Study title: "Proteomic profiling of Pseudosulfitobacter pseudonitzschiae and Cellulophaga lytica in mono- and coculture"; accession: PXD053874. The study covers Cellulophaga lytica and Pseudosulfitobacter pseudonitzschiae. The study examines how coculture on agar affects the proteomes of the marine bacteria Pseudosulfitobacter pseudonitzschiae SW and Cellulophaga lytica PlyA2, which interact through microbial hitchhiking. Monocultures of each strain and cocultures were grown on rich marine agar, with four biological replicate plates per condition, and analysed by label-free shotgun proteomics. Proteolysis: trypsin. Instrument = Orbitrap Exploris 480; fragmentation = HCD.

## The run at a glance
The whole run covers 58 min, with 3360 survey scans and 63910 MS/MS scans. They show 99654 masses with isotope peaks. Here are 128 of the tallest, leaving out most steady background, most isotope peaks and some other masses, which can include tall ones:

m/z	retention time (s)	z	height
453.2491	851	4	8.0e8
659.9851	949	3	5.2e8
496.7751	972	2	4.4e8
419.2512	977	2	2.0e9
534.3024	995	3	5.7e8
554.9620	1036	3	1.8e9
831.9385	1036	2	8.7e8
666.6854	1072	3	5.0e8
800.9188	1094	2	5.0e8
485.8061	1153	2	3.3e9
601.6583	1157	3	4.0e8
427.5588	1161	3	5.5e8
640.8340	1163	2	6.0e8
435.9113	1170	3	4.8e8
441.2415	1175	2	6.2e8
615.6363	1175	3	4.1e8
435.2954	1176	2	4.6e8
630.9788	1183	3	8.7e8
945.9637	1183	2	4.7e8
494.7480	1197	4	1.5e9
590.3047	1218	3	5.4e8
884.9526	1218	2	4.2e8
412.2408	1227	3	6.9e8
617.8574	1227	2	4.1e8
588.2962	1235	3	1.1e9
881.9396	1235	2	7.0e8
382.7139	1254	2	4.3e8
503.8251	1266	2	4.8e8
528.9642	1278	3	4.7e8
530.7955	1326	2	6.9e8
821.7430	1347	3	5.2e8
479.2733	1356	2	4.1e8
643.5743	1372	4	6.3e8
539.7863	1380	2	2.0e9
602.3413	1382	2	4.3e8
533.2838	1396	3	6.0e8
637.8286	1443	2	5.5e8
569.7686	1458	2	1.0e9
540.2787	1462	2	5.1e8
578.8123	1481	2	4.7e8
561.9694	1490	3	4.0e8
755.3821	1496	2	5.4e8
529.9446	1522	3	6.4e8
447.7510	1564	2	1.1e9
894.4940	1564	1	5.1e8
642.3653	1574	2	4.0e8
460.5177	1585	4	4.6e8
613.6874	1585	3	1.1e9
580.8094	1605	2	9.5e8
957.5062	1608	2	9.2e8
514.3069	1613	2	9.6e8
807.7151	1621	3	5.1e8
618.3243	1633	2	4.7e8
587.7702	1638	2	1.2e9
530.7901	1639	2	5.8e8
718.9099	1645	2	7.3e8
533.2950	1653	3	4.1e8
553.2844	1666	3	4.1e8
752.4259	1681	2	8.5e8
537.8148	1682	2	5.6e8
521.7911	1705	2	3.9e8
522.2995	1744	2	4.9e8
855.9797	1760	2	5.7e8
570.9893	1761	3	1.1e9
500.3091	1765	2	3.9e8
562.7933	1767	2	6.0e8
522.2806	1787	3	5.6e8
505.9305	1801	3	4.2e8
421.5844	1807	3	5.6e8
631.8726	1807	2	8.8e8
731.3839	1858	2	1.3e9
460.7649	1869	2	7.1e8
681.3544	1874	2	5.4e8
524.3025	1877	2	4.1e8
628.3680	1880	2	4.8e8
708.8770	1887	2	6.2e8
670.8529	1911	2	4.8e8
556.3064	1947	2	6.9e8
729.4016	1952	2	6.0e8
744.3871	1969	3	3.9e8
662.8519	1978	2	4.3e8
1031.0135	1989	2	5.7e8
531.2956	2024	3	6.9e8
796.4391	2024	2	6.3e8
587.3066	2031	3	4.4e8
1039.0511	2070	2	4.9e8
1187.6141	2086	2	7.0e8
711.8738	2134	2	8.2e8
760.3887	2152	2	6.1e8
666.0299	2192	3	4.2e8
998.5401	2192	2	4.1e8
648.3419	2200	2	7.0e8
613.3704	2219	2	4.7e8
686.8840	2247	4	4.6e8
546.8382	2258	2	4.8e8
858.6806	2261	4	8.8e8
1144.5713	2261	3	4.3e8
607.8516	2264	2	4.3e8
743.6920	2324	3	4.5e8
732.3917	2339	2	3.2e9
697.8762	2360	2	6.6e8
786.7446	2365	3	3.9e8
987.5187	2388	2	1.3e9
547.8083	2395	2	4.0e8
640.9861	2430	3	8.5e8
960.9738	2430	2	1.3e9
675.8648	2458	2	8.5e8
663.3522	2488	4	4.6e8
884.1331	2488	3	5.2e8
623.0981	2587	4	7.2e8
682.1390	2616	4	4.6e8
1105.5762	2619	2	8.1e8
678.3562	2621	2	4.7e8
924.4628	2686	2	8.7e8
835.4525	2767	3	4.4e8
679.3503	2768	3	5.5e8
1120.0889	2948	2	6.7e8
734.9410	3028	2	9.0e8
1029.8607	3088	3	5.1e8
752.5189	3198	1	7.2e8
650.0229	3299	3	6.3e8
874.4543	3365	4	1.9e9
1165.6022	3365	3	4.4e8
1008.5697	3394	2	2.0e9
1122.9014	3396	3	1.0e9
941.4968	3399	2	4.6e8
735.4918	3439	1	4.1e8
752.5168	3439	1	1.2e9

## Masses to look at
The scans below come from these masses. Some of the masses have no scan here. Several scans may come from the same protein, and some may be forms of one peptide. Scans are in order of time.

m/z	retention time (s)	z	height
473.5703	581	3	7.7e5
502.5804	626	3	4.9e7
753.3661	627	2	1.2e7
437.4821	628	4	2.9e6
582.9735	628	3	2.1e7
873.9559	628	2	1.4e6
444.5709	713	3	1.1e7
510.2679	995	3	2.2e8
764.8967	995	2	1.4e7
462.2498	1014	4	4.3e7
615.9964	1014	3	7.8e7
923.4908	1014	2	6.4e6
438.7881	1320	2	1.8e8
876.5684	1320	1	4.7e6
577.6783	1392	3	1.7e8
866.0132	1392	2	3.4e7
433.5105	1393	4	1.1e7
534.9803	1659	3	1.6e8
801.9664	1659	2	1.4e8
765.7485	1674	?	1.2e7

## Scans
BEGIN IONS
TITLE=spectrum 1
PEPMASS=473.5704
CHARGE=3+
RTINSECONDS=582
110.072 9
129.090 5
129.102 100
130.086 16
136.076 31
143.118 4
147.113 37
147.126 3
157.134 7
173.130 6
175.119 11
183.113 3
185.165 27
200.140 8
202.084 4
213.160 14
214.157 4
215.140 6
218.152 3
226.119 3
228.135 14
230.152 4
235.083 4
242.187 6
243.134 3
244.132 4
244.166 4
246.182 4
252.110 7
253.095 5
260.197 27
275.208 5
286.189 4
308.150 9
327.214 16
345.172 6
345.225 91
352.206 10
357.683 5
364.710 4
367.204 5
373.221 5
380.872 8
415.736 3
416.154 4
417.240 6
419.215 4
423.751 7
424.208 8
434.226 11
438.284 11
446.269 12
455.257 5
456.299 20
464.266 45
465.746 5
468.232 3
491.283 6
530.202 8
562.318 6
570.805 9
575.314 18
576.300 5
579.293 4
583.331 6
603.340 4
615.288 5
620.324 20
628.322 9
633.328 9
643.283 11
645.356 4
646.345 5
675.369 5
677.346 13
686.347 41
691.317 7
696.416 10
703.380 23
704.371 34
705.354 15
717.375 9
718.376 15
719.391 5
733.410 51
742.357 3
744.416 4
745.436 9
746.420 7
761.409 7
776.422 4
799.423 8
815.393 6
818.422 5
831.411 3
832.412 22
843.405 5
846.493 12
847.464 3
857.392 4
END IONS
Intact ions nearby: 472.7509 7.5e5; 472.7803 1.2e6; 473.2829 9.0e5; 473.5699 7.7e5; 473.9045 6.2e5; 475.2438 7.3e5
Likeliest peptide: YDHNLVDKSAEK
Estimated probability: 98%
Other candidates: -
From: Small ribosomal subunit protein uS10 (rpsJ, F0REZ1)
Marked peaks: imm(H) (110.072), y1-H2O (129.102), y1-NH3 (130.086), imm(Y) (136.076), y1 (147.113), y10^3 (380.872), b3 (416.154), y11^3 (419.215), y4 (434.226), b4 (530.202), y5 (562.318), y10^2 (570.805), a5 (615.288), y11^2 (628.322), b5 (643.283), y6 (677.346), b6 (742.357), y7 (776.422), b7 (857.392)

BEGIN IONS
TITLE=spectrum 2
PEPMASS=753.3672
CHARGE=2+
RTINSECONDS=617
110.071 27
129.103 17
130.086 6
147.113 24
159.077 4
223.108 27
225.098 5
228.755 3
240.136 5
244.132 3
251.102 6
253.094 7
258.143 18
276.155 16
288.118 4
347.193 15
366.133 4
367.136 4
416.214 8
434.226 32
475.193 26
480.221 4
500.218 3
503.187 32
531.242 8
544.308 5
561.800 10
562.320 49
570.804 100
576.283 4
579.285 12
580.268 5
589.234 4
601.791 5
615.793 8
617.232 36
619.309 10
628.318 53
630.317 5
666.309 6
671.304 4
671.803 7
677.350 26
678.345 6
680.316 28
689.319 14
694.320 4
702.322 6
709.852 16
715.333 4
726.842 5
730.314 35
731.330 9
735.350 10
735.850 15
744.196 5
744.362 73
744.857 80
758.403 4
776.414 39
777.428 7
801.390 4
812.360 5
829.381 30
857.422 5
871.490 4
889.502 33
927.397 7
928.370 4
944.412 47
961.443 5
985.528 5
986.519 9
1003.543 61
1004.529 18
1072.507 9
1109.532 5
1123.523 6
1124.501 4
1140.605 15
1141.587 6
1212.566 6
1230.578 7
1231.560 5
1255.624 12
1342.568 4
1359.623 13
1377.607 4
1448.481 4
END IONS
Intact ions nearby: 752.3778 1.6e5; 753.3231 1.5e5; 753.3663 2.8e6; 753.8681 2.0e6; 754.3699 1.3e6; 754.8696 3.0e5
Relative to scan 1, the neutral mass is about 87.03 Da heavier. The peaks in common include that scan's y1, y4, y5, y6, y7, y10^2 and y11^2. Moved by the same mass: scan 1's b3 to 503.187 (b4 here), b4 to 617.232 (b5 here), b5 to 730.314 (b6 here), b6 to 829.381 (b7 here), b7 to 944.412 (b8 here).
Likeliest peptide: SYDHNLVDKSAEK
Estimated probability: 99%
Other candidates: -
From: Small ribosomal subunit protein uS10 (rpsJ, F0REZ1)
Marked peaks: imm(H) (110.071), y1-H2O (129.103), y1-NH3 (130.086), y1 (147.113), internal SA (159.077), a2 (223.108), internal DH-CO (225.098), internal DK (244.132), b2 (251.102), internal DH (253.094), y2-H2O (258.143), y2 (276.155), internal SAE (288.118), y3 (347.193), b3 (366.133), internal DHN (367.136), y4-H2O (416.214), y4 (434.226), a4 (475.193), internal DHNL (480.221), b4 (503.187), y5-H2O (544.308), y10-H2O^2 (561.800), y5 (562.320), y10^2 (570.804), b10^2 (580.268), a5 (589.234), b11^2 (615.793), b5 (617.232), y11-H2O^2 (619.309), y11^2 (628.318), b12-H2O^2 (671.304), b12-NH3^2 (671.803), y6 (677.350), b12^2 (680.316), a6 (702.322), y12^2 (709.852), b6 (730.314), precursor-H2O^2 (744.362), precursor-NH3^2 (744.857), y7-H2O (758.403), y7 (776.414), a7 (801.390), b7-NH3 (812.360), b7 (829.381), y8-H2O (871.490), y8 (889.502), b8-NH3 (927.397), b8 (944.412), y9-H2O (985.528), y9-NH3 (986.519), y9 (1003.543), b9 (1072.507), y10 (1140.605), b11-H2O (1212.566), b11 (1230.578), y11 (1255.624), b12 (1359.623)

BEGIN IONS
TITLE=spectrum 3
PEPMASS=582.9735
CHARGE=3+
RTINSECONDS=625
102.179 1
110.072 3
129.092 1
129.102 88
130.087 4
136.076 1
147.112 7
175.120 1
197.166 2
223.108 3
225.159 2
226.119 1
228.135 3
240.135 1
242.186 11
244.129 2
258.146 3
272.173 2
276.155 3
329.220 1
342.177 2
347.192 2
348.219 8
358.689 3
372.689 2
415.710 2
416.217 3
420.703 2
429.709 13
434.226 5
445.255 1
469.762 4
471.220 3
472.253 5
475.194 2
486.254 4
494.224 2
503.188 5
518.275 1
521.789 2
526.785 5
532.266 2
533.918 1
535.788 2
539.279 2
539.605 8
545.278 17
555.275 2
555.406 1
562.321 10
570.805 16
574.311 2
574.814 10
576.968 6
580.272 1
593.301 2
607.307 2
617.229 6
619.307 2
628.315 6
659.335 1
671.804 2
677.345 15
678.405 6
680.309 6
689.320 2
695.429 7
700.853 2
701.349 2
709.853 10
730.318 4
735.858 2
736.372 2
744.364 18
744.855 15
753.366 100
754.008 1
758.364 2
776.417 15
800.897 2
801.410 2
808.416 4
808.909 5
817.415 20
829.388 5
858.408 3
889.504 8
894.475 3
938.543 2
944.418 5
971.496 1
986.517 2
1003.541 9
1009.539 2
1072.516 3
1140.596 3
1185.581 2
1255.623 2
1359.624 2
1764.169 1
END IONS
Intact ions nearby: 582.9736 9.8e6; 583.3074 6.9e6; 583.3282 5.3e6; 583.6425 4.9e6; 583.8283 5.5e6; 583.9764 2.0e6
Against scan 2, this peptide measures about 241.18 Da heavier. Shared peaks include that scan's y7, y8, y9, y10, y10^2, y11, y11^2 and y12^2. Shifted by that mass: that scan's b3 to 607.307 (b5 here), b4 to 744.364 (b6 here), b5 to 858.408 (b7 here), b6 to 971.496 (b8 here), b8 to 1185.581 (b10 here).
Likeliest peptide: LKSYDHNLVDKSAEK
Estimated probability: 99%
Other candidates: -
From: Small ribosomal subunit protein uS10 (rpsJ, F0REZ1)
Marked peaks: imm(H) (110.072), y1-H2O (129.102), y1-NH3 (130.087), imm(Y) (136.076), y1 (147.112), b2-NH3 (225.159), b2 (242.186), internal DK (244.129), y2-H2O (258.146), y2 (276.155), b3 (329.220), y3 (347.192), b6^2 (372.689), y4-H2O (416.217), b7-H2O^2 (420.703), b7^2 (429.709), y4 (434.226), y8^2 (445.255), b8^2 (486.254), internal KSYD (494.224), internal SYDH (503.188), b9-H2O^2 (526.785), b9^2 (535.788), y14^3 (545.278), y5 (562.321), y10^2 (570.805), precursor-H2O^3 (576.968), b10^2 (593.301), b5 (607.307), y11-H2O^2 (619.307), y11^2 (628.315), y6-H2O (659.335), y6 (677.345), b12^2 (700.853), y12-NH3^2 (701.349), y12^2 (709.853), b13^2 (736.372), b6 (744.364), y13-NH3^2 (744.855), y13^2 (753.366), y7 (776.417), b14^2 (800.897), y14-H2O^2 (808.416), y14-NH3^2 (808.909), y14^2 (817.415), b7 (858.408), y8 (889.504), b8 (971.496), y9-NH3 (986.517), y9 (1003.541), y10 (1140.596), b10 (1185.581), y11 (1255.623)
Looks chimeric with: LNNEPIGRPR (2+), giving y1 (175.120), b2 (228.135), y2 (272.173), b3 (342.177), b4 (471.220), y6 (695.429), b8 (894.475)

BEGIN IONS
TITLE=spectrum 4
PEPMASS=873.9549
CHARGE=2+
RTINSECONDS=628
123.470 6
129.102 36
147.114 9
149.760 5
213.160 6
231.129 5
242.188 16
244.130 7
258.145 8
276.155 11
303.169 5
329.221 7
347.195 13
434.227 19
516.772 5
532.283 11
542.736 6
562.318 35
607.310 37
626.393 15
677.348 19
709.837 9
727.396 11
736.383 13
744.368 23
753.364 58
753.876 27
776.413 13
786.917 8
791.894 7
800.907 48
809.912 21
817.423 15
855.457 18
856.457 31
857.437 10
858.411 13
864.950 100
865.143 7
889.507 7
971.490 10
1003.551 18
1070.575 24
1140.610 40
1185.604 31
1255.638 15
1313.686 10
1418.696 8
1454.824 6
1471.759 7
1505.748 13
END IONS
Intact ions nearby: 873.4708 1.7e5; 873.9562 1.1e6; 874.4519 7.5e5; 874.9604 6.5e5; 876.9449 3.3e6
The same neutral mass as scan 3, at another charge and at about the same time. Recurring here: scan 3's y7, y8, y9, y10, y11, y12^2, y13^2 and y14^2.
Likeliest peptide: LKSYDHNLVDKSAEK
Estimated probability: 99%
Other candidates: -
From: Small ribosomal subunit protein uS10 (rpsJ, F0REZ1)
Marked peaks: y1-H2O (129.102), y1 (147.114), internal LV (213.160), b2 (242.188), internal DK (244.130), y2-H2O (258.145), y2 (276.155), b3 (329.221), y3 (347.195), y4 (434.227), y5 (562.318), b5 (607.310), y6 (677.348), y12^2 (709.837), b13^2 (736.383), b6 (744.368), y13^2 (753.364), y7 (776.413), b14-H2O^2 (791.894), b14^2 (800.907), y14^2 (817.423), b7 (858.411), precursor-H2O^2 (864.950), y8 (889.507), b8 (971.490), y9 (1003.551), b9 (1070.575), y10 (1140.610), b10 (1185.604), y11 (1255.638), b11 (1313.686), y12 (1418.696), b13 (1471.759), y13 (1505.748)

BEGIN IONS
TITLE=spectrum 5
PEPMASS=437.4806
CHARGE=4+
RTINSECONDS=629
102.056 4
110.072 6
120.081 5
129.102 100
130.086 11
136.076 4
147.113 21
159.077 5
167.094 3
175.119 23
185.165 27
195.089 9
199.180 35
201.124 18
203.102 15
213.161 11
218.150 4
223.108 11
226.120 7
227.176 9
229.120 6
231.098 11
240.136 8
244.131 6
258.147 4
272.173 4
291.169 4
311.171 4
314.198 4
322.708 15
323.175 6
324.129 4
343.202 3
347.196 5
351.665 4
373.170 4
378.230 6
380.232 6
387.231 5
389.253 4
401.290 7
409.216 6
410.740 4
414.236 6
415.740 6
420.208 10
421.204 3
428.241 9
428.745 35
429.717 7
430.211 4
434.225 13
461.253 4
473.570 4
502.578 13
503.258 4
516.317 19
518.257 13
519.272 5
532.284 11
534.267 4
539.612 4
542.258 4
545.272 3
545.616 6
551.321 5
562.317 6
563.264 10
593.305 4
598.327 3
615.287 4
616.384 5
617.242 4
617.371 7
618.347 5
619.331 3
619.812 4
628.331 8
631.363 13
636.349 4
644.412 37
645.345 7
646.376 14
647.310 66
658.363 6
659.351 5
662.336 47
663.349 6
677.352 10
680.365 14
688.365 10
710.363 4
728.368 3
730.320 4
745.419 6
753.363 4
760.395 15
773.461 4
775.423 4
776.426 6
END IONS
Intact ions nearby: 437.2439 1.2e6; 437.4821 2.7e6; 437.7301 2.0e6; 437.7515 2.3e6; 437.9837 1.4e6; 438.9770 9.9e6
Same neutral mass as scan 4, at another charge and at about the same time. Shared peaks include scan 4's y1, y3, y4, y5, y6, y7 and y13^2.
Likeliest peptide: LKSYDHNLVDKSAEK
Estimated probability: 90%
Other candidates: -
From: Small ribosomal subunit protein uS10 (rpsJ, F0REZ1)
Marked peaks: imm(E) (102.056), imm(H) (110.072), y1-H2O (129.102), y1-NH3 (130.086), imm(Y) (136.076), y1 (147.113), y2-H2O (258.147), y3 (347.196), b7-NH3^2 (421.204), b7^2 (429.717), y4 (434.225), y12^3 (473.570), y13^3 (502.578), b14^3 (534.267), y14^3 (545.272), y5 (562.317), b10^2 (593.305), y11-NH3^2 (619.812), y6 (677.352), y13^2 (753.363), y7 (776.426)
Looks chimeric with: GHEFIGSK (2+), giving b2 (195.089), y3 (291.169), b3 (324.129), y5 (551.321), y6 (680.365)

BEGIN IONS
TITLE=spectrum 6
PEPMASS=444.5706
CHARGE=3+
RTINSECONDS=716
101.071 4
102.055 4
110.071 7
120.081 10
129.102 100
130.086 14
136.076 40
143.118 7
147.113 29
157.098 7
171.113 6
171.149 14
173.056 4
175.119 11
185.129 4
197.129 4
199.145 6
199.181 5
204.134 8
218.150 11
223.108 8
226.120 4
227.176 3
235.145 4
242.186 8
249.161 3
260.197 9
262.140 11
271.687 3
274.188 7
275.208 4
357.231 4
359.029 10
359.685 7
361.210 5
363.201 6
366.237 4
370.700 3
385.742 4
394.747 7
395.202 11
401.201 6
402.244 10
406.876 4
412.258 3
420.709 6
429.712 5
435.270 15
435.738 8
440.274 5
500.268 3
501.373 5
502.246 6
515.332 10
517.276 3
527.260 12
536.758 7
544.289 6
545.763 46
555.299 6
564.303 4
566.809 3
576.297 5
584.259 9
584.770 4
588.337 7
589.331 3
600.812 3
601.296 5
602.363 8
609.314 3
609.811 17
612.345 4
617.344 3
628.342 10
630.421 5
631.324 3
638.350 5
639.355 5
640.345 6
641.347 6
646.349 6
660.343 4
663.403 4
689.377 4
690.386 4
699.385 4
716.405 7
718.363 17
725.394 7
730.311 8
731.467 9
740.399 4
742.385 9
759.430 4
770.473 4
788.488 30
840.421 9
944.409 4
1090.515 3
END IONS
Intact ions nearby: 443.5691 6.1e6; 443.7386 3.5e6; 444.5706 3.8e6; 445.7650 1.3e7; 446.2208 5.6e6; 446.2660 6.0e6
Against scan 5, the neutral mass is about 415.20 Da lighter. The peaks in common include scan 5's b7^2 and y1. Moved by the same mass, divided by the ion's charge: that scan's y13^2 to 545.763 (y9^2 here), y14^3 to 406.876 (y10^3 here).
Likeliest peptide: LKSYDHNLVDK
Estimated probability: 99%
Other candidates: -
From: Small ribosomal subunit protein uS10 (rpsJ, F0REZ1)
Marked peaks: imm(H) (110.071), y1-H2O (129.102), y1-NH3 (130.086), imm(Y) (136.076), y1 (147.113), b2 (242.186), y2 (262.140), y3 (361.210), y6^2 (363.201), y10^3 (406.876), b7^2 (429.712), y8^2 (502.246), y9-H2O^2 (536.758), y9^2 (545.763), y5 (588.337), y10-NH3^2 (601.296), y10^2 (609.811), y6 (725.394), y7 (840.421), y9 (1090.515)
Looks chimeric with: VGTEILKK (2+), giving b2 (157.098), y2 (275.208), b5 (500.268), y4 (501.373), y5 (630.421), y6 (731.467), y7 (788.488)

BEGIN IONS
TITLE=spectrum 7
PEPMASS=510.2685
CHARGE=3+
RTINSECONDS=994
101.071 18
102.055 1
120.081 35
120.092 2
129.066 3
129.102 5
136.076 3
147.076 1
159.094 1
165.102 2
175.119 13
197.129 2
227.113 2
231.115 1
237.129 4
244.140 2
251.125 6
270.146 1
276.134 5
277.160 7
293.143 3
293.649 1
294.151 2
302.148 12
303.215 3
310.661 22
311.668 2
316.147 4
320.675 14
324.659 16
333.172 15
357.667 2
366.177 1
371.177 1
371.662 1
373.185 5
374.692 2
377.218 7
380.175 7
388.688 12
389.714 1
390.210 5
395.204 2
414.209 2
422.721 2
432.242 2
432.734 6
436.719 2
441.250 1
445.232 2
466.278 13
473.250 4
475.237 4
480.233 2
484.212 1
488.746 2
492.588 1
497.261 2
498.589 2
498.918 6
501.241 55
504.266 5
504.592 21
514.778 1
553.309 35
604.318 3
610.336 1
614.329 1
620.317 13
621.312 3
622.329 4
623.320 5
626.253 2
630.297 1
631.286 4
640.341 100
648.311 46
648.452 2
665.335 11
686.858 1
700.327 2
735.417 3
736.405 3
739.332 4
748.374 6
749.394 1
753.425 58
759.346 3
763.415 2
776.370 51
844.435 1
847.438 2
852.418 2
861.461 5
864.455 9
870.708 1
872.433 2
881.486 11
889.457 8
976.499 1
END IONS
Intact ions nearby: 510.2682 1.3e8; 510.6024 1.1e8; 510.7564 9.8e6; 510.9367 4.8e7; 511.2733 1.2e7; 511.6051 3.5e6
Likeliest peptide: SREQFQLSSYKR
Estimated probability: 99%
Other candidates: -
From: Small ribosomal subunit protein uS10 (rpsJ, F0REZ1)
Marked peaks: imm(Q) (101.071), imm(E) (102.055), imm(F) (120.081), imm(Y) (136.076), y1 (175.119), b2-NH3 (227.113), b2 (244.140), b4^2 (251.125), internal QF (276.134), y4^2 (277.160), y2 (303.215), y5-H2O^2 (311.668), b5-NH3^2 (316.147), y5^2 (320.675), b5^2 (324.659), b3 (373.185), y6^2 (377.218), b6-NH3^2 (380.175), b6^2 (388.688), internal REQ (414.209), y7-H2O^2 (432.242), y7-NH3^2 (432.734), b7-NH3^2 (436.719), y7^2 (441.250), b7^2 (445.232), y3 (466.278), a4 (473.250), b8-NH3^2 (480.233), b4-NH3 (484.212), b8^2 (488.746), b4 (501.241), precursor-H2O^3 (504.266), precursor-NH3^3 (504.592), y8^2 (514.778), y4 (553.309), a5 (620.317), y5-H2O (622.329), y5-NH3 (623.320), b5-H2O (630.297), b5-NH3 (631.286), y5 (640.341), b5 (648.311), y6-H2O (735.417), y6-NH3 (736.405), a6 (748.374), y6 (753.425), b6-NH3 (759.346), b6 (776.370), a7 (861.461), y7-NH3 (864.455), b7-NH3 (872.433), y7 (881.486), b7 (889.457)

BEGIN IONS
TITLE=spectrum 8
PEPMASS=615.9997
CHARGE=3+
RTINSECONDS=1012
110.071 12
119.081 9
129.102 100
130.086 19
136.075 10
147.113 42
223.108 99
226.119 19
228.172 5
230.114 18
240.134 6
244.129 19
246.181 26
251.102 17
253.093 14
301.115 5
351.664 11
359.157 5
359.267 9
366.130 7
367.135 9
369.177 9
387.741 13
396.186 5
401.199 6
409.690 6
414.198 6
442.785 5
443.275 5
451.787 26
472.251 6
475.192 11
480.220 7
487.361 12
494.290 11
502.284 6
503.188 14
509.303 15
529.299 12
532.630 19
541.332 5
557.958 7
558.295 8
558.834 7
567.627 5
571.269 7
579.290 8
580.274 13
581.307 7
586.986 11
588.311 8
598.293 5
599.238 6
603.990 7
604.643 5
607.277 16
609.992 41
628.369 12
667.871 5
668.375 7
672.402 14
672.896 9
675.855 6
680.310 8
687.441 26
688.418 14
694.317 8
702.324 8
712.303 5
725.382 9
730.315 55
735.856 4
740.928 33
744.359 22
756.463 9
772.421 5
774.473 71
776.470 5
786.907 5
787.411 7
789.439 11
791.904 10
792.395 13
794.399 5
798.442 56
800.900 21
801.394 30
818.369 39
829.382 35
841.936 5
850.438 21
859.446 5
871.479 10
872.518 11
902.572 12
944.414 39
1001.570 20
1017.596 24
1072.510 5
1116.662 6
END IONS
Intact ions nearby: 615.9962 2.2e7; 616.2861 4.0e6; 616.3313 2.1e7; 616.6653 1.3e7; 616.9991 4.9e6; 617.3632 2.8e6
Against scan 2, the neutral mass is about 340.26 Da heavier. Recurring here: scan 2's b4, b6, b7, b8, b9, b10^2, b12^2 and y1. Shifted by that mass: that scan's y3 to 687.441 (y6 here), y4 to 774.473 (y7 here), y5 to 902.572 (y8 here), y6 to 1017.596 (y9 here), y7 to 1116.662 (y10 here).
Likeliest peptide: SYDHNLVDKSAEKIVK
Estimated probability: 99%
Other candidates: -
From: Small ribosomal subunit protein uS10 (rpsJ, F0REZ1)
Marked peaks: imm(H) (110.071), y1-H2O (129.102), y1-NH3 (130.086), imm(Y) (136.075), y1 (147.113), a2 (223.108), y2-H2O (228.172), internal DK (244.129), y2 (246.181), b2 (251.102), internal DH (253.093), y3 (359.267), b3 (366.130), internal DHN (367.135), y7^2 (387.741), y8-H2O^2 (442.785), y8-NH3^2 (443.275), y8^2 (451.787), a4 (475.192), internal DHNL (480.220), y4 (487.361), y13^3 (494.290), b4 (503.188), y9^2 (509.303), y14^3 (532.630), y10^2 (558.834), b10-H2O^2 (571.269), b10^2 (580.274), y15^3 (586.986), b11-NH3^2 (607.277), precursor-H2O^3 (609.992), y12^2 (672.402), b12^2 (680.310), y6 (687.441), a6 (702.324), b6-H2O (712.303), b6 (730.315), b13-NH3^2 (735.856), y13^2 (740.928), b13^2 (744.359), y7-H2O (756.463), y7 (774.473), y14-H2O^2 (789.439), b14-H2O^2 (791.904), b14-NH3^2 (792.395), y14^2 (798.442), b14^2 (800.900), a7 (801.394), b7 (829.382), b15^2 (850.438), y8 (902.572), b8 (944.414), y9 (1017.596), b9 (1072.510), y10 (1116.662)

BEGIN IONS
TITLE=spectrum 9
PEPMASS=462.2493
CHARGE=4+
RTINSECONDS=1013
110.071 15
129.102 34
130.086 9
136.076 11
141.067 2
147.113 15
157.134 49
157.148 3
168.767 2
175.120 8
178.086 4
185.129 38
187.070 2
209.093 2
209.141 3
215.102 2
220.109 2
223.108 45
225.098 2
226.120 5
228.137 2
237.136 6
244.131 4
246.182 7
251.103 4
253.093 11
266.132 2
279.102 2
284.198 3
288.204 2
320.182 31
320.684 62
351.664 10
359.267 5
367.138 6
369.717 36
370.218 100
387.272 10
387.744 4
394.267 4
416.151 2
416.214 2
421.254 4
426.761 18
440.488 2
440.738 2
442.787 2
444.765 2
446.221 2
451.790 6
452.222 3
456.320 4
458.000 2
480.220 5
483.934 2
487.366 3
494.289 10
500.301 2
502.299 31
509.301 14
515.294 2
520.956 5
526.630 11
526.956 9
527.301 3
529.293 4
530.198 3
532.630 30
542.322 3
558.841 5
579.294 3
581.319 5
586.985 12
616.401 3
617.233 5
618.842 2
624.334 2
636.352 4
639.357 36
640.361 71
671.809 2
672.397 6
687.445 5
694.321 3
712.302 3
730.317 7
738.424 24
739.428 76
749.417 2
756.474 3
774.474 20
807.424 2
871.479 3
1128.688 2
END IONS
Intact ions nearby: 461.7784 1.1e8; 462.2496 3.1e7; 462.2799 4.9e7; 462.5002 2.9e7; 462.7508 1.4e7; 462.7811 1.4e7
Same neutral mass as scan 8, in a different charge state and at about the same time. The peaks in common include scan 8's y7^2, y8^2, y9^2, y10^2, y12^2, y13^3, y14^3 and y15^3.
Likeliest peptide: SYDHNLVDKSAEKIVK
Estimated probability: 99%
Other candidates: -
From: Small ribosomal subunit protein uS10 (rpsJ, F0REZ1)
Marked peaks: imm(H) (110.071), y1-H2O (129.102), y1-NH3 (130.086), imm(Y) (136.076), y1 (147.113), a2 (223.108), y2 (246.182), b2 (251.103), y3 (359.267), internal DHN (367.138), y7^2 (387.744), internal KSAE (416.214), y15^4 (440.488), y15^4 iso1 (440.738), y8-H2O^2 (442.787), y8^2 (451.790), internal DHNL (480.220), y4 (487.366), y13^3 (494.289), y9-H2O^2 (500.301), y9^2 (509.301), internal YDHN (530.198), y14^3 (532.630), y10^2 (558.841), y15^3 (586.985), y5 (616.401), b5 (617.233), b12-NH3^2 (671.809), y12^2 (672.397), y6 (687.445), b6-H2O (712.302), b6 (730.317), y7-H2O (756.474), y7 (774.474)
Looks chimeric with: AIVHDVLR (2+), giving y1 (175.120), b2 (185.129), b3 (284.198), y2 (288.204), y3 (387.272), b4 (421.254), y4 (502.299), y5 (639.357), y6 (738.424)

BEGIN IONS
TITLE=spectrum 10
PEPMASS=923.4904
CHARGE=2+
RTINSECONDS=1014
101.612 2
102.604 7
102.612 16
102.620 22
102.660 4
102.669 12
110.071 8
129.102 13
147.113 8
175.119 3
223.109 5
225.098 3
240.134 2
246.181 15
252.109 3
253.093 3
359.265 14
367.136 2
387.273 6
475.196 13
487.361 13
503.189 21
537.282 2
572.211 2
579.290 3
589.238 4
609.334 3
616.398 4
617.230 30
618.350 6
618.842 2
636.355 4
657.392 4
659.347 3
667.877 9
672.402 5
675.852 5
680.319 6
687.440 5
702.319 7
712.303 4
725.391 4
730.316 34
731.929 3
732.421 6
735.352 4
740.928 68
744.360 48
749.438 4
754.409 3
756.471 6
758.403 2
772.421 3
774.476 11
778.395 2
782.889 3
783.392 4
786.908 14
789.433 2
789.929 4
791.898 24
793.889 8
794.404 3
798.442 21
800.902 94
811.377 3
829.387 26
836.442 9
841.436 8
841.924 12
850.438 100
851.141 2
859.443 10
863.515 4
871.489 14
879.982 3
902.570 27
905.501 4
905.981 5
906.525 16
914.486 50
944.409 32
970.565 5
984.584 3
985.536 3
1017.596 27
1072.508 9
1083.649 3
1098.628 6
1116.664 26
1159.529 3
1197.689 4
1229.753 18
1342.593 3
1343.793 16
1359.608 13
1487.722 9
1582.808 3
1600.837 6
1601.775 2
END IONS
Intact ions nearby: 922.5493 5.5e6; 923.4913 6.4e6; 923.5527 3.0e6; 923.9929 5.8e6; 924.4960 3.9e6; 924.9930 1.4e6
Same neutral mass as scan 9, at another charge and at about the same time. The peaks in common include scan 9's y1, y2, y3, y4, y5, y6, y7 and y12^2.
Likeliest peptide: SYDHNLVDKSAEKIVK
Estimated probability: 99%
Other candidates: -
From: Small ribosomal subunit protein uS10 (rpsJ, F0REZ1)
Marked peaks: imm(H) (110.071), y1-H2O (129.102), y1 (147.113), a2 (223.109), internal DH-CO (225.098), y2 (246.181), internal HN (252.109), internal DH (253.093), y3 (359.265), internal DHN (367.136), a4 (475.196), y4 (487.361), b4 (503.189), a5 (589.238), y5 (616.398), b5 (617.230), y12^2 (672.402), b12^2 (680.319), y6 (687.440), a6 (702.319), b6-H2O (712.303), b6 (730.316), y13-H2O^2 (731.929), y13-NH3^2 (732.421), b13-H2O^2 (735.352), y13^2 (740.928), b13^2 (744.360), y7-H2O (756.471), y7 (774.476), y14-H2O^2 (789.433), y14-NH3^2 (789.929), b14-H2O^2 (791.898), y14^2 (798.442), b14^2 (800.902), b7-H2O (811.377), b7 (829.387), b15-H2O^2 (841.436), b15-NH3^2 (841.924), b15^2 (850.438), y15^2 (879.982), y8 (902.570), precursor-H2O^2 (914.486), b8 (944.409), y9 (1017.596), b9 (1072.508), y10 (1116.664), b10 (1159.529), y11 (1229.753), b12-NH3 (1342.593), y12 (1343.793), b12 (1359.608), b13 (1487.722)

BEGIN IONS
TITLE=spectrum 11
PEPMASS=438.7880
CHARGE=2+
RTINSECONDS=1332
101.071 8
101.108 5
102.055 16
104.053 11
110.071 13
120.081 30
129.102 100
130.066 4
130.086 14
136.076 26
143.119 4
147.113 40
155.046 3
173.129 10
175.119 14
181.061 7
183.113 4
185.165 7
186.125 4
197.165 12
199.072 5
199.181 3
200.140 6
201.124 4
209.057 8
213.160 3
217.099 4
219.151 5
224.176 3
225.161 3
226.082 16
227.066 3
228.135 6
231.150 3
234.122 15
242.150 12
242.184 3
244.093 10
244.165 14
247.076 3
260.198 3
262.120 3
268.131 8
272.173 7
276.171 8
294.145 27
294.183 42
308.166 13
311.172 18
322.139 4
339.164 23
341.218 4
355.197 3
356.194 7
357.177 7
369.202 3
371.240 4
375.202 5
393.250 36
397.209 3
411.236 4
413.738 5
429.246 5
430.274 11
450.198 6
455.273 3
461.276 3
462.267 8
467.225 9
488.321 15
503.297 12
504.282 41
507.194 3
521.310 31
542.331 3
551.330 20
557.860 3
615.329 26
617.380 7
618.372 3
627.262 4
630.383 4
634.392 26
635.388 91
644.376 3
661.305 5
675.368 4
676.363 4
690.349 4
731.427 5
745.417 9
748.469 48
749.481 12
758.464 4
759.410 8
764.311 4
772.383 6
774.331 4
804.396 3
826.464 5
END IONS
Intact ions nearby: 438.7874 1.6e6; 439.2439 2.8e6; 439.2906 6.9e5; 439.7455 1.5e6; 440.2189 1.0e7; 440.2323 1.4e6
Likeliest peptide: KIFTVLR
Estimated probability: 95%
Other candidates: -
From: Small ribosomal subunit protein uS10 (rpsJ, F0REZ1)
Marked peaks: a1 (101.108), imm(F) (120.081), y1 (175.119), b2-H2O (224.176), b2-NH3 (225.161), b2 (242.184), b3-H2O (371.240), precursor-NH3^2 (430.274), internal IFTV (461.276), y4 (488.321), y5-H2O (617.380), y5 (635.388), y6 (748.469)
Looks chimeric with: KAQTLFDDYSK (3+), giving y1 (147.113), b2 (200.140), y3 (397.209), b4 (429.246), b5 (542.331), y5 (627.262), y6 (774.331)

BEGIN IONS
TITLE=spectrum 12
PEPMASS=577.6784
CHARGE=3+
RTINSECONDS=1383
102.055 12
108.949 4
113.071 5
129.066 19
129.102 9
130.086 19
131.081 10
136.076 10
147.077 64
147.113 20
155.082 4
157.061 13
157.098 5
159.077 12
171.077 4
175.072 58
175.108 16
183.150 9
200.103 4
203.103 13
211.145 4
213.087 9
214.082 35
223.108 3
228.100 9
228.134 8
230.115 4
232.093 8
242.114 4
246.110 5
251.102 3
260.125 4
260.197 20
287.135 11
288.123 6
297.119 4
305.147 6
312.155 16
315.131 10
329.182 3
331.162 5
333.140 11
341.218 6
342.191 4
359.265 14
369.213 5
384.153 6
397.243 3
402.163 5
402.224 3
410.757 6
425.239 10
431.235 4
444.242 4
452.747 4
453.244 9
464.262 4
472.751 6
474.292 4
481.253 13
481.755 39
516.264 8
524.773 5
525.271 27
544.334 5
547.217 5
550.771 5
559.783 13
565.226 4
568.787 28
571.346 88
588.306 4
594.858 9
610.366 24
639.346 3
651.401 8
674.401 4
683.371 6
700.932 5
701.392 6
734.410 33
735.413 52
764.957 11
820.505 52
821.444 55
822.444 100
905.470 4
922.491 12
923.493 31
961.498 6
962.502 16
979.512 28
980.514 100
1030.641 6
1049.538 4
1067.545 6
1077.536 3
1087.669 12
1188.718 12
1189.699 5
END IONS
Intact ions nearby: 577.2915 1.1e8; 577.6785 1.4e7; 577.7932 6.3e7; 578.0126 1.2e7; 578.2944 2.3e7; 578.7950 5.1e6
Likeliest peptide: TTGAVITGPIPLPTHKK
Estimated probability: 99%
Other candidates: -
From: Small ribosomal subunit protein uS10 (rpsJ, F0REZ1)
Marked peaks: y1-H2O (129.102), y1-NH3 (130.086), y1 (147.113), a2 (175.108), b2 (203.103), b3-H2O (242.114), b3 (260.125), b4 (331.162), y7^2 (410.757), y10^2 (544.334), y11^2 (594.858), y5 (610.366), y12^2 (651.401), b8-H2O (683.371), y13^2 (700.932), b8 (701.392), y15^2 (764.957), y7 (820.505), y9 (1030.641), y10 (1087.669), y11 (1188.718)
Looks chimeric with: SSGTSYPDVLK (2+), giving b2 (175.072), b3 (232.093), y2 (260.197), b4 (333.140), y3 (359.265), y4 (474.292), y5 (571.346), y6 (734.410), y7 (821.444), y8 (922.491), y9 (979.512)

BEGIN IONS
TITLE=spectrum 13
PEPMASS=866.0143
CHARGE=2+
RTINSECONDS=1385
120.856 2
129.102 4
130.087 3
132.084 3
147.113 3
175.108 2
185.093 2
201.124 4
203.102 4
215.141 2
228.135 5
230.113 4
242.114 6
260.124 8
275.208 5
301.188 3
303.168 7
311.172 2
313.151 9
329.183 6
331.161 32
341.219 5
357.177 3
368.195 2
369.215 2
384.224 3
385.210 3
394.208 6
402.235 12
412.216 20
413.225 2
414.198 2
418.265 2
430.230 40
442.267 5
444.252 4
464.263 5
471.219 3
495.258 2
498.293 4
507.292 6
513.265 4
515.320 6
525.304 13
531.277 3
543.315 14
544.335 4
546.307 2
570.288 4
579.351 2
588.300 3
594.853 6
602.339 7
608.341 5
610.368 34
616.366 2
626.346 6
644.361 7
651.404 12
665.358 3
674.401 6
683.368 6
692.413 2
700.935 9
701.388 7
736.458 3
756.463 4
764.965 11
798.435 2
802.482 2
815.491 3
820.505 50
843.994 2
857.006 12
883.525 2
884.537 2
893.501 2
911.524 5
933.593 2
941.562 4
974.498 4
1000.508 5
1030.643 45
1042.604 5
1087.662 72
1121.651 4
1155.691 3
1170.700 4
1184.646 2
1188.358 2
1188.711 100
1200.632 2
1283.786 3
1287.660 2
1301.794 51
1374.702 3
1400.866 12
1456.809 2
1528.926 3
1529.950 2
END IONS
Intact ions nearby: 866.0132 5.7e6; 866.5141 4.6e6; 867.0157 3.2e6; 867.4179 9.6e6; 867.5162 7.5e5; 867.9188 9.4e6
The same neutral mass as scan 12, at another charge and at about the same time. Shared peaks include scan 12's y9, y10, y10^2, y11, y11^2, y12^2, y13^2 and y15^2.
Likeliest peptide: TTGAVITGPIPLPTHKK
Estimated probability: 99%
Other candidates: -
From: Small ribosomal subunit protein uS10 (rpsJ, F0REZ1)
Marked peaks: y1-H2O (129.102), y1-NH3 (130.087), y1 (147.113), a2 (175.108), b2-H2O (185.093), b2 (203.102), internal IT (215.141), internal GAV (228.135), internal TGA (230.113), b3-H2O (242.114), b3 (260.124), y2 (275.208), a4 (303.168), b4-H2O (313.151), internal TGAV (329.183), b4 (331.161), internal GAVI (341.219), internal ITGP (369.215), a5 (402.235), b5-H2O (412.216), b5 (430.230), internal PTHK (464.263), a6 (515.320), b6-H2O (525.304), b6 (543.315), y10^2 (544.335), internal PLPTH (546.307), y11^2 (594.853), y5 (610.368), a7 (616.366), b7-H2O (626.346), b7 (644.361), y12^2 (651.404), internal PLPTHK (674.401), b8-H2O (683.368), y13^2 (700.935), b8 (701.388), y14^2 (736.458), y15^2 (764.965), b9 (798.435), y16^2 (815.491), y7 (820.505), precursor-H2O^2 (857.006), a10 (883.525), b10-H2O (893.501), b10 (911.524), y8 (933.593), y9 (1030.643), y10 (1087.662), b12 (1121.651), y11-H2O (1170.700), y11 (1188.711), y12-H2O (1283.786), y12 (1301.794), y13 (1400.866), b15 (1456.809), y15 (1528.926)

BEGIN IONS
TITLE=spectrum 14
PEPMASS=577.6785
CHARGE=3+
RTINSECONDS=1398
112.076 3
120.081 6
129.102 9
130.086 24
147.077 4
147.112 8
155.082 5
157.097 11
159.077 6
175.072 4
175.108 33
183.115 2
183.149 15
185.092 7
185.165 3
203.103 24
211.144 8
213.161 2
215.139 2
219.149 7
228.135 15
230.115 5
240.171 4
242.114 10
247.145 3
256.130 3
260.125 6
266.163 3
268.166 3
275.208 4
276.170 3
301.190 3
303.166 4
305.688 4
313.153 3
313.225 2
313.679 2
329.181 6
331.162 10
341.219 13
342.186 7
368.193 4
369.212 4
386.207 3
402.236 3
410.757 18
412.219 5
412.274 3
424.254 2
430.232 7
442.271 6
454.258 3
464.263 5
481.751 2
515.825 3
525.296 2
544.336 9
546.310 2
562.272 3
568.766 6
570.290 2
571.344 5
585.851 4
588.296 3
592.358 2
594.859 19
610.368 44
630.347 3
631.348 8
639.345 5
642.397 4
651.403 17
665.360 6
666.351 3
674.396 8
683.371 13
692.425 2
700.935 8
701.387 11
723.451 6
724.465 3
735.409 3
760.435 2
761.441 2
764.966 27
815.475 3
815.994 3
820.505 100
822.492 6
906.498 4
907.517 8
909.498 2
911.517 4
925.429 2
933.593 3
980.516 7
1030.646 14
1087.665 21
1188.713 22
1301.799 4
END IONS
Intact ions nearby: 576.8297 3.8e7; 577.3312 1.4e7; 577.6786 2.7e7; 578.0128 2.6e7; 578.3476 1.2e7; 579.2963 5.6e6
The same precursor as scan 12 and at about the same time. Shared peaks include that scan's y9, y10, y10^2, y11, y11^2, y12^2, y13^2 and y15^2.
Likeliest peptide: TTGAVITGPIPLPTHKK
Estimated probability: 99%
Other candidates: -
From: Small ribosomal subunit protein uS10 (rpsJ, F0REZ1)
Marked peaks: y1-H2O (129.102), y1-NH3 (130.086), y1 (147.112), internal GP (155.082), internal TG (159.077), a2 (175.108), internal PI-CO (183.149), b2-H2O (185.092), internal VI-CO (185.165), b2 (203.103), internal PI (211.144), internal VI (213.161), internal IT (215.139), internal GAV (228.135), internal TGA (230.115), b3-H2O (242.114), internal TGP (256.130), b3 (260.125), internal HK (266.163), internal GPI (268.166), y2 (275.208), a4 (303.166), y5^2 (305.688), b4-H2O (313.153), internal TGAV (329.181), b4 (331.162), internal GAVI (341.219), internal ITGP (369.212), a5 (402.236), y7^2 (410.757), b5-H2O (412.219), b5 (430.232), internal PTHK (464.263), y9^2 (515.825), y10^2 (544.336), y11-H2O^2 (585.851), y5-H2O (592.358), y11^2 (594.859), y5 (610.368), y12-H2O^2 (642.397), y12^2 (651.403), internal PLPTHK (674.396), b8-H2O (683.371), y13-NH3^2 (692.425), y13^2 (700.935), b8 (701.387), y6 (723.451), y15^2 (764.966), y7 (820.505), b10 (911.517), y8 (933.593), y9 (1030.646), y10 (1087.665), y11 (1188.713), y12 (1301.799)

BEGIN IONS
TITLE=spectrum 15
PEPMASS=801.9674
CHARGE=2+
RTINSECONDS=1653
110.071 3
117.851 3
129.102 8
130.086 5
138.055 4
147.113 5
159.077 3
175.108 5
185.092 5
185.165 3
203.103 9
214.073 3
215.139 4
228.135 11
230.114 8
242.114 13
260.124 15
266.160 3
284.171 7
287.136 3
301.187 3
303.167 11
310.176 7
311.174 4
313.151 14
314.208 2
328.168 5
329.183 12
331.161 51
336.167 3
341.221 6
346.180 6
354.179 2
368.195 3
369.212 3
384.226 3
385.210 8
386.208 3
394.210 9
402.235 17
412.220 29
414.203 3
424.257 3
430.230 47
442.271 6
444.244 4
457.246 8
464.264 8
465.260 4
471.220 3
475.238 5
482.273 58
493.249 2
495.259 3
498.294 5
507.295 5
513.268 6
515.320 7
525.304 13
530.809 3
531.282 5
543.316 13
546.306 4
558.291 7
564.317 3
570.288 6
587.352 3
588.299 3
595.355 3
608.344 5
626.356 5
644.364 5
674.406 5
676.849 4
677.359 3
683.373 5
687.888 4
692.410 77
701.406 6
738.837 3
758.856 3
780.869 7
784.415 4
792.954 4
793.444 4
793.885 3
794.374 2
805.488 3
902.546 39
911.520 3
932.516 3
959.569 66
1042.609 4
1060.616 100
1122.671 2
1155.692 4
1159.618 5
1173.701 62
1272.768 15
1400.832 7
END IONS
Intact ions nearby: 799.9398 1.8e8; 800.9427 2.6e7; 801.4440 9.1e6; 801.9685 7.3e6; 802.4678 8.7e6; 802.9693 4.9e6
Against scan 12, the neutral mass is about 128.09 Da lighter. Shared peaks include scan 12's b2, b3, b4 and y1. Shifted by that mass: scan 12's y5 to 482.273 (y4 here), y7 to 692.410 (y6 here), y9 to 902.546 (y8 here), y10 to 959.569 (y9 here), y11 to 1060.616 (y10 here).
Likeliest peptide: TTGAVITGPIPLPTHK
Estimated probability: 99%
Other candidates: -
From: Small ribosomal subunit protein uS10 (rpsJ, F0REZ1)
Marked peaks: imm(H) (110.071), y1-H2O (129.102), y1-NH3 (130.086), y1 (147.113), internal TG (159.077), a2 (175.108), b2-H2O (185.092), b2 (203.103), internal IT (215.139), internal GAV (228.135), internal TGA (230.114), b3-H2O (242.114), b3 (260.124), y2-H2O (266.160), y2 (284.171), a4 (303.167), b4-H2O (313.151), internal VIT (314.208), internal TGAV (329.183), b4 (331.161), internal PTH (336.167), internal GAVI (341.221), y3-NH3 (368.195), internal ITGP (369.212), a5 (402.235), b5-H2O (412.220), b5 (430.230), y4-H2O (464.264), y4 (482.273), a6 (515.320), b6-H2O (525.304), y10^2 (530.809), b6 (543.316), internal PLPTH (546.306), y11^2 (587.352), y5 (595.355), b7-H2O (626.356), b7 (644.364), b8-H2O (683.373), y6 (692.410), precursor-H2O^2 (792.954), y7 (805.488), y8 (902.546), b10 (911.520), y9 (959.569), y10-H2O (1042.609), y10 (1060.616), y11-H2O (1155.692), y11 (1173.701), y12 (1272.768), y14 (1400.832)

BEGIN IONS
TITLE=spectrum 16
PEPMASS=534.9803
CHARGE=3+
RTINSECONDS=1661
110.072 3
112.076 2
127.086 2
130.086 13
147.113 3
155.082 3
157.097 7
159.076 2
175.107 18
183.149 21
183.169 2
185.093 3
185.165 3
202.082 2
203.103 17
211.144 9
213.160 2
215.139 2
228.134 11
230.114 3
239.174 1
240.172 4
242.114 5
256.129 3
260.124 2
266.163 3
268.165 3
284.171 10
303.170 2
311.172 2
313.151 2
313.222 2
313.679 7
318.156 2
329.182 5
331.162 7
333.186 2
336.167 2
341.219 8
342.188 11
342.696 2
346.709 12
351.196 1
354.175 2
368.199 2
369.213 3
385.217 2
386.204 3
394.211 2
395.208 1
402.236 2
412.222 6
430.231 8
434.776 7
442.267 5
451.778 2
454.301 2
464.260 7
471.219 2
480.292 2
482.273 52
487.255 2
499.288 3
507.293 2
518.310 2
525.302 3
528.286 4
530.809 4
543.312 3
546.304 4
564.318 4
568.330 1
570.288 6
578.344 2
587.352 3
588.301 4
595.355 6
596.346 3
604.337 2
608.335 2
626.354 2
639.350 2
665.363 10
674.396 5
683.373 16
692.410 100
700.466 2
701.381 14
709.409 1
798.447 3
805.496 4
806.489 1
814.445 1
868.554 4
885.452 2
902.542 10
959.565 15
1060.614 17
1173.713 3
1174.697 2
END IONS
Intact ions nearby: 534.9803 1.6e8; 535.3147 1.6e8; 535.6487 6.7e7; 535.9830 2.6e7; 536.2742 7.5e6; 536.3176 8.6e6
Same neutral mass as scan 15, at another charge and at about the same time. Recurring here: scan 15's y6, y7, y8, y9, y10, y10^2, y11 and y11^2.
Likeliest peptide: TTGAVITGPIPLPTHK
Estimated probability: 99%
Other candidates: -
From: Small ribosomal subunit protein uS10 (rpsJ, F0REZ1)
Marked peaks: imm(H) (110.072), internal GP-CO (127.086), y1-NH3 (130.086), y1 (147.113), internal GP (155.082), internal TG (159.076), a2 (175.107), internal PI-CO (183.149), b2-H2O (185.093), internal VI-CO (185.165), b2 (203.103), internal PI (211.144), internal VI (213.160), internal IT (215.139), internal GAV (228.134), internal TGA (230.114), b3-H2O (242.114), internal TGP (256.129), b3 (260.124), y2-H2O (266.163), internal GPI (268.165), y2 (284.171), b4-H2O (313.151), internal PTH-H2O (318.156), internal TGAV (329.182), b4 (331.162), internal PTH (336.167), internal GAVI (341.219), y6^2 (346.709), y3-NH3 (368.199), internal ITGP (369.213), y3 (385.217), a5 (402.236), b5-H2O (412.222), b5 (430.231), y8^2 (451.778), y4-H2O (464.260), y9^2 (480.292), y4 (482.273), b6-H2O (525.302), y10^2 (530.809), b6 (543.312), internal PLPTH (546.304), y11-H2O^2 (578.344), y11^2 (587.352), y5 (595.355), b7-H2O (626.354), y6-H2O (674.396), b8-H2O (683.373), y6 (692.410), b8 (701.381), b9 (798.447), y7 (805.496), y8 (902.542), y9 (959.565), y10 (1060.614), y11 (1173.713)

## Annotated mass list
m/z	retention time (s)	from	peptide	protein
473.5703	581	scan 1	YDHNLVDKSAEK	rpsJ
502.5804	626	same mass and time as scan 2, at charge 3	SYDHNLVDKSAEK	rpsJ
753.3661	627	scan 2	SYDHNLVDKSAEK	rpsJ
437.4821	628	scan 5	LKSYDHNLVDKSAEK	rpsJ
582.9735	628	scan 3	LKSYDHNLVDKSAEK	rpsJ
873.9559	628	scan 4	LKSYDHNLVDKSAEK	rpsJ
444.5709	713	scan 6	LKSYDHNLVDK	rpsJ
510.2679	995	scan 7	SREQFQLSSYKR	rpsJ
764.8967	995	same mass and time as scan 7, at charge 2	SREQFQLSSYKR	rpsJ
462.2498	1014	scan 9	SYDHNLVDKSAEKIVK	rpsJ
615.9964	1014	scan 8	SYDHNLVDKSAEKIVK	rpsJ
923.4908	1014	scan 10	SYDHNLVDKSAEKIVK	rpsJ
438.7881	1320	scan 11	KIFTVLR	rpsJ
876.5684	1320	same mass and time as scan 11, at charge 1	KIFTVLR	rpsJ
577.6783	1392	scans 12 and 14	TTGAVITGPIPLPTHKK	rpsJ
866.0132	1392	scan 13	TTGAVITGPIPLPTHKK	rpsJ
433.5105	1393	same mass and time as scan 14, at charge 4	TTGAVITGPIPLPTHKK	rpsJ
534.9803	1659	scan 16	TTGAVITGPIPLPTHK	rpsJ
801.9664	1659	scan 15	TTGAVITGPIPLPTHK	rpsJ
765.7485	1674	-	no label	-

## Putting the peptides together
- Scans 1, 2, 3, 4, 5, 6, 7, 8, 9, 10, 11, 12, 13, 14, 15 and 16: 9 peptides of Small ribosomal subunit protein uS10 (rpsJ, F0REZ1). These scans cover residues 9-26, 30-52 and 60-71 of its 101 residues.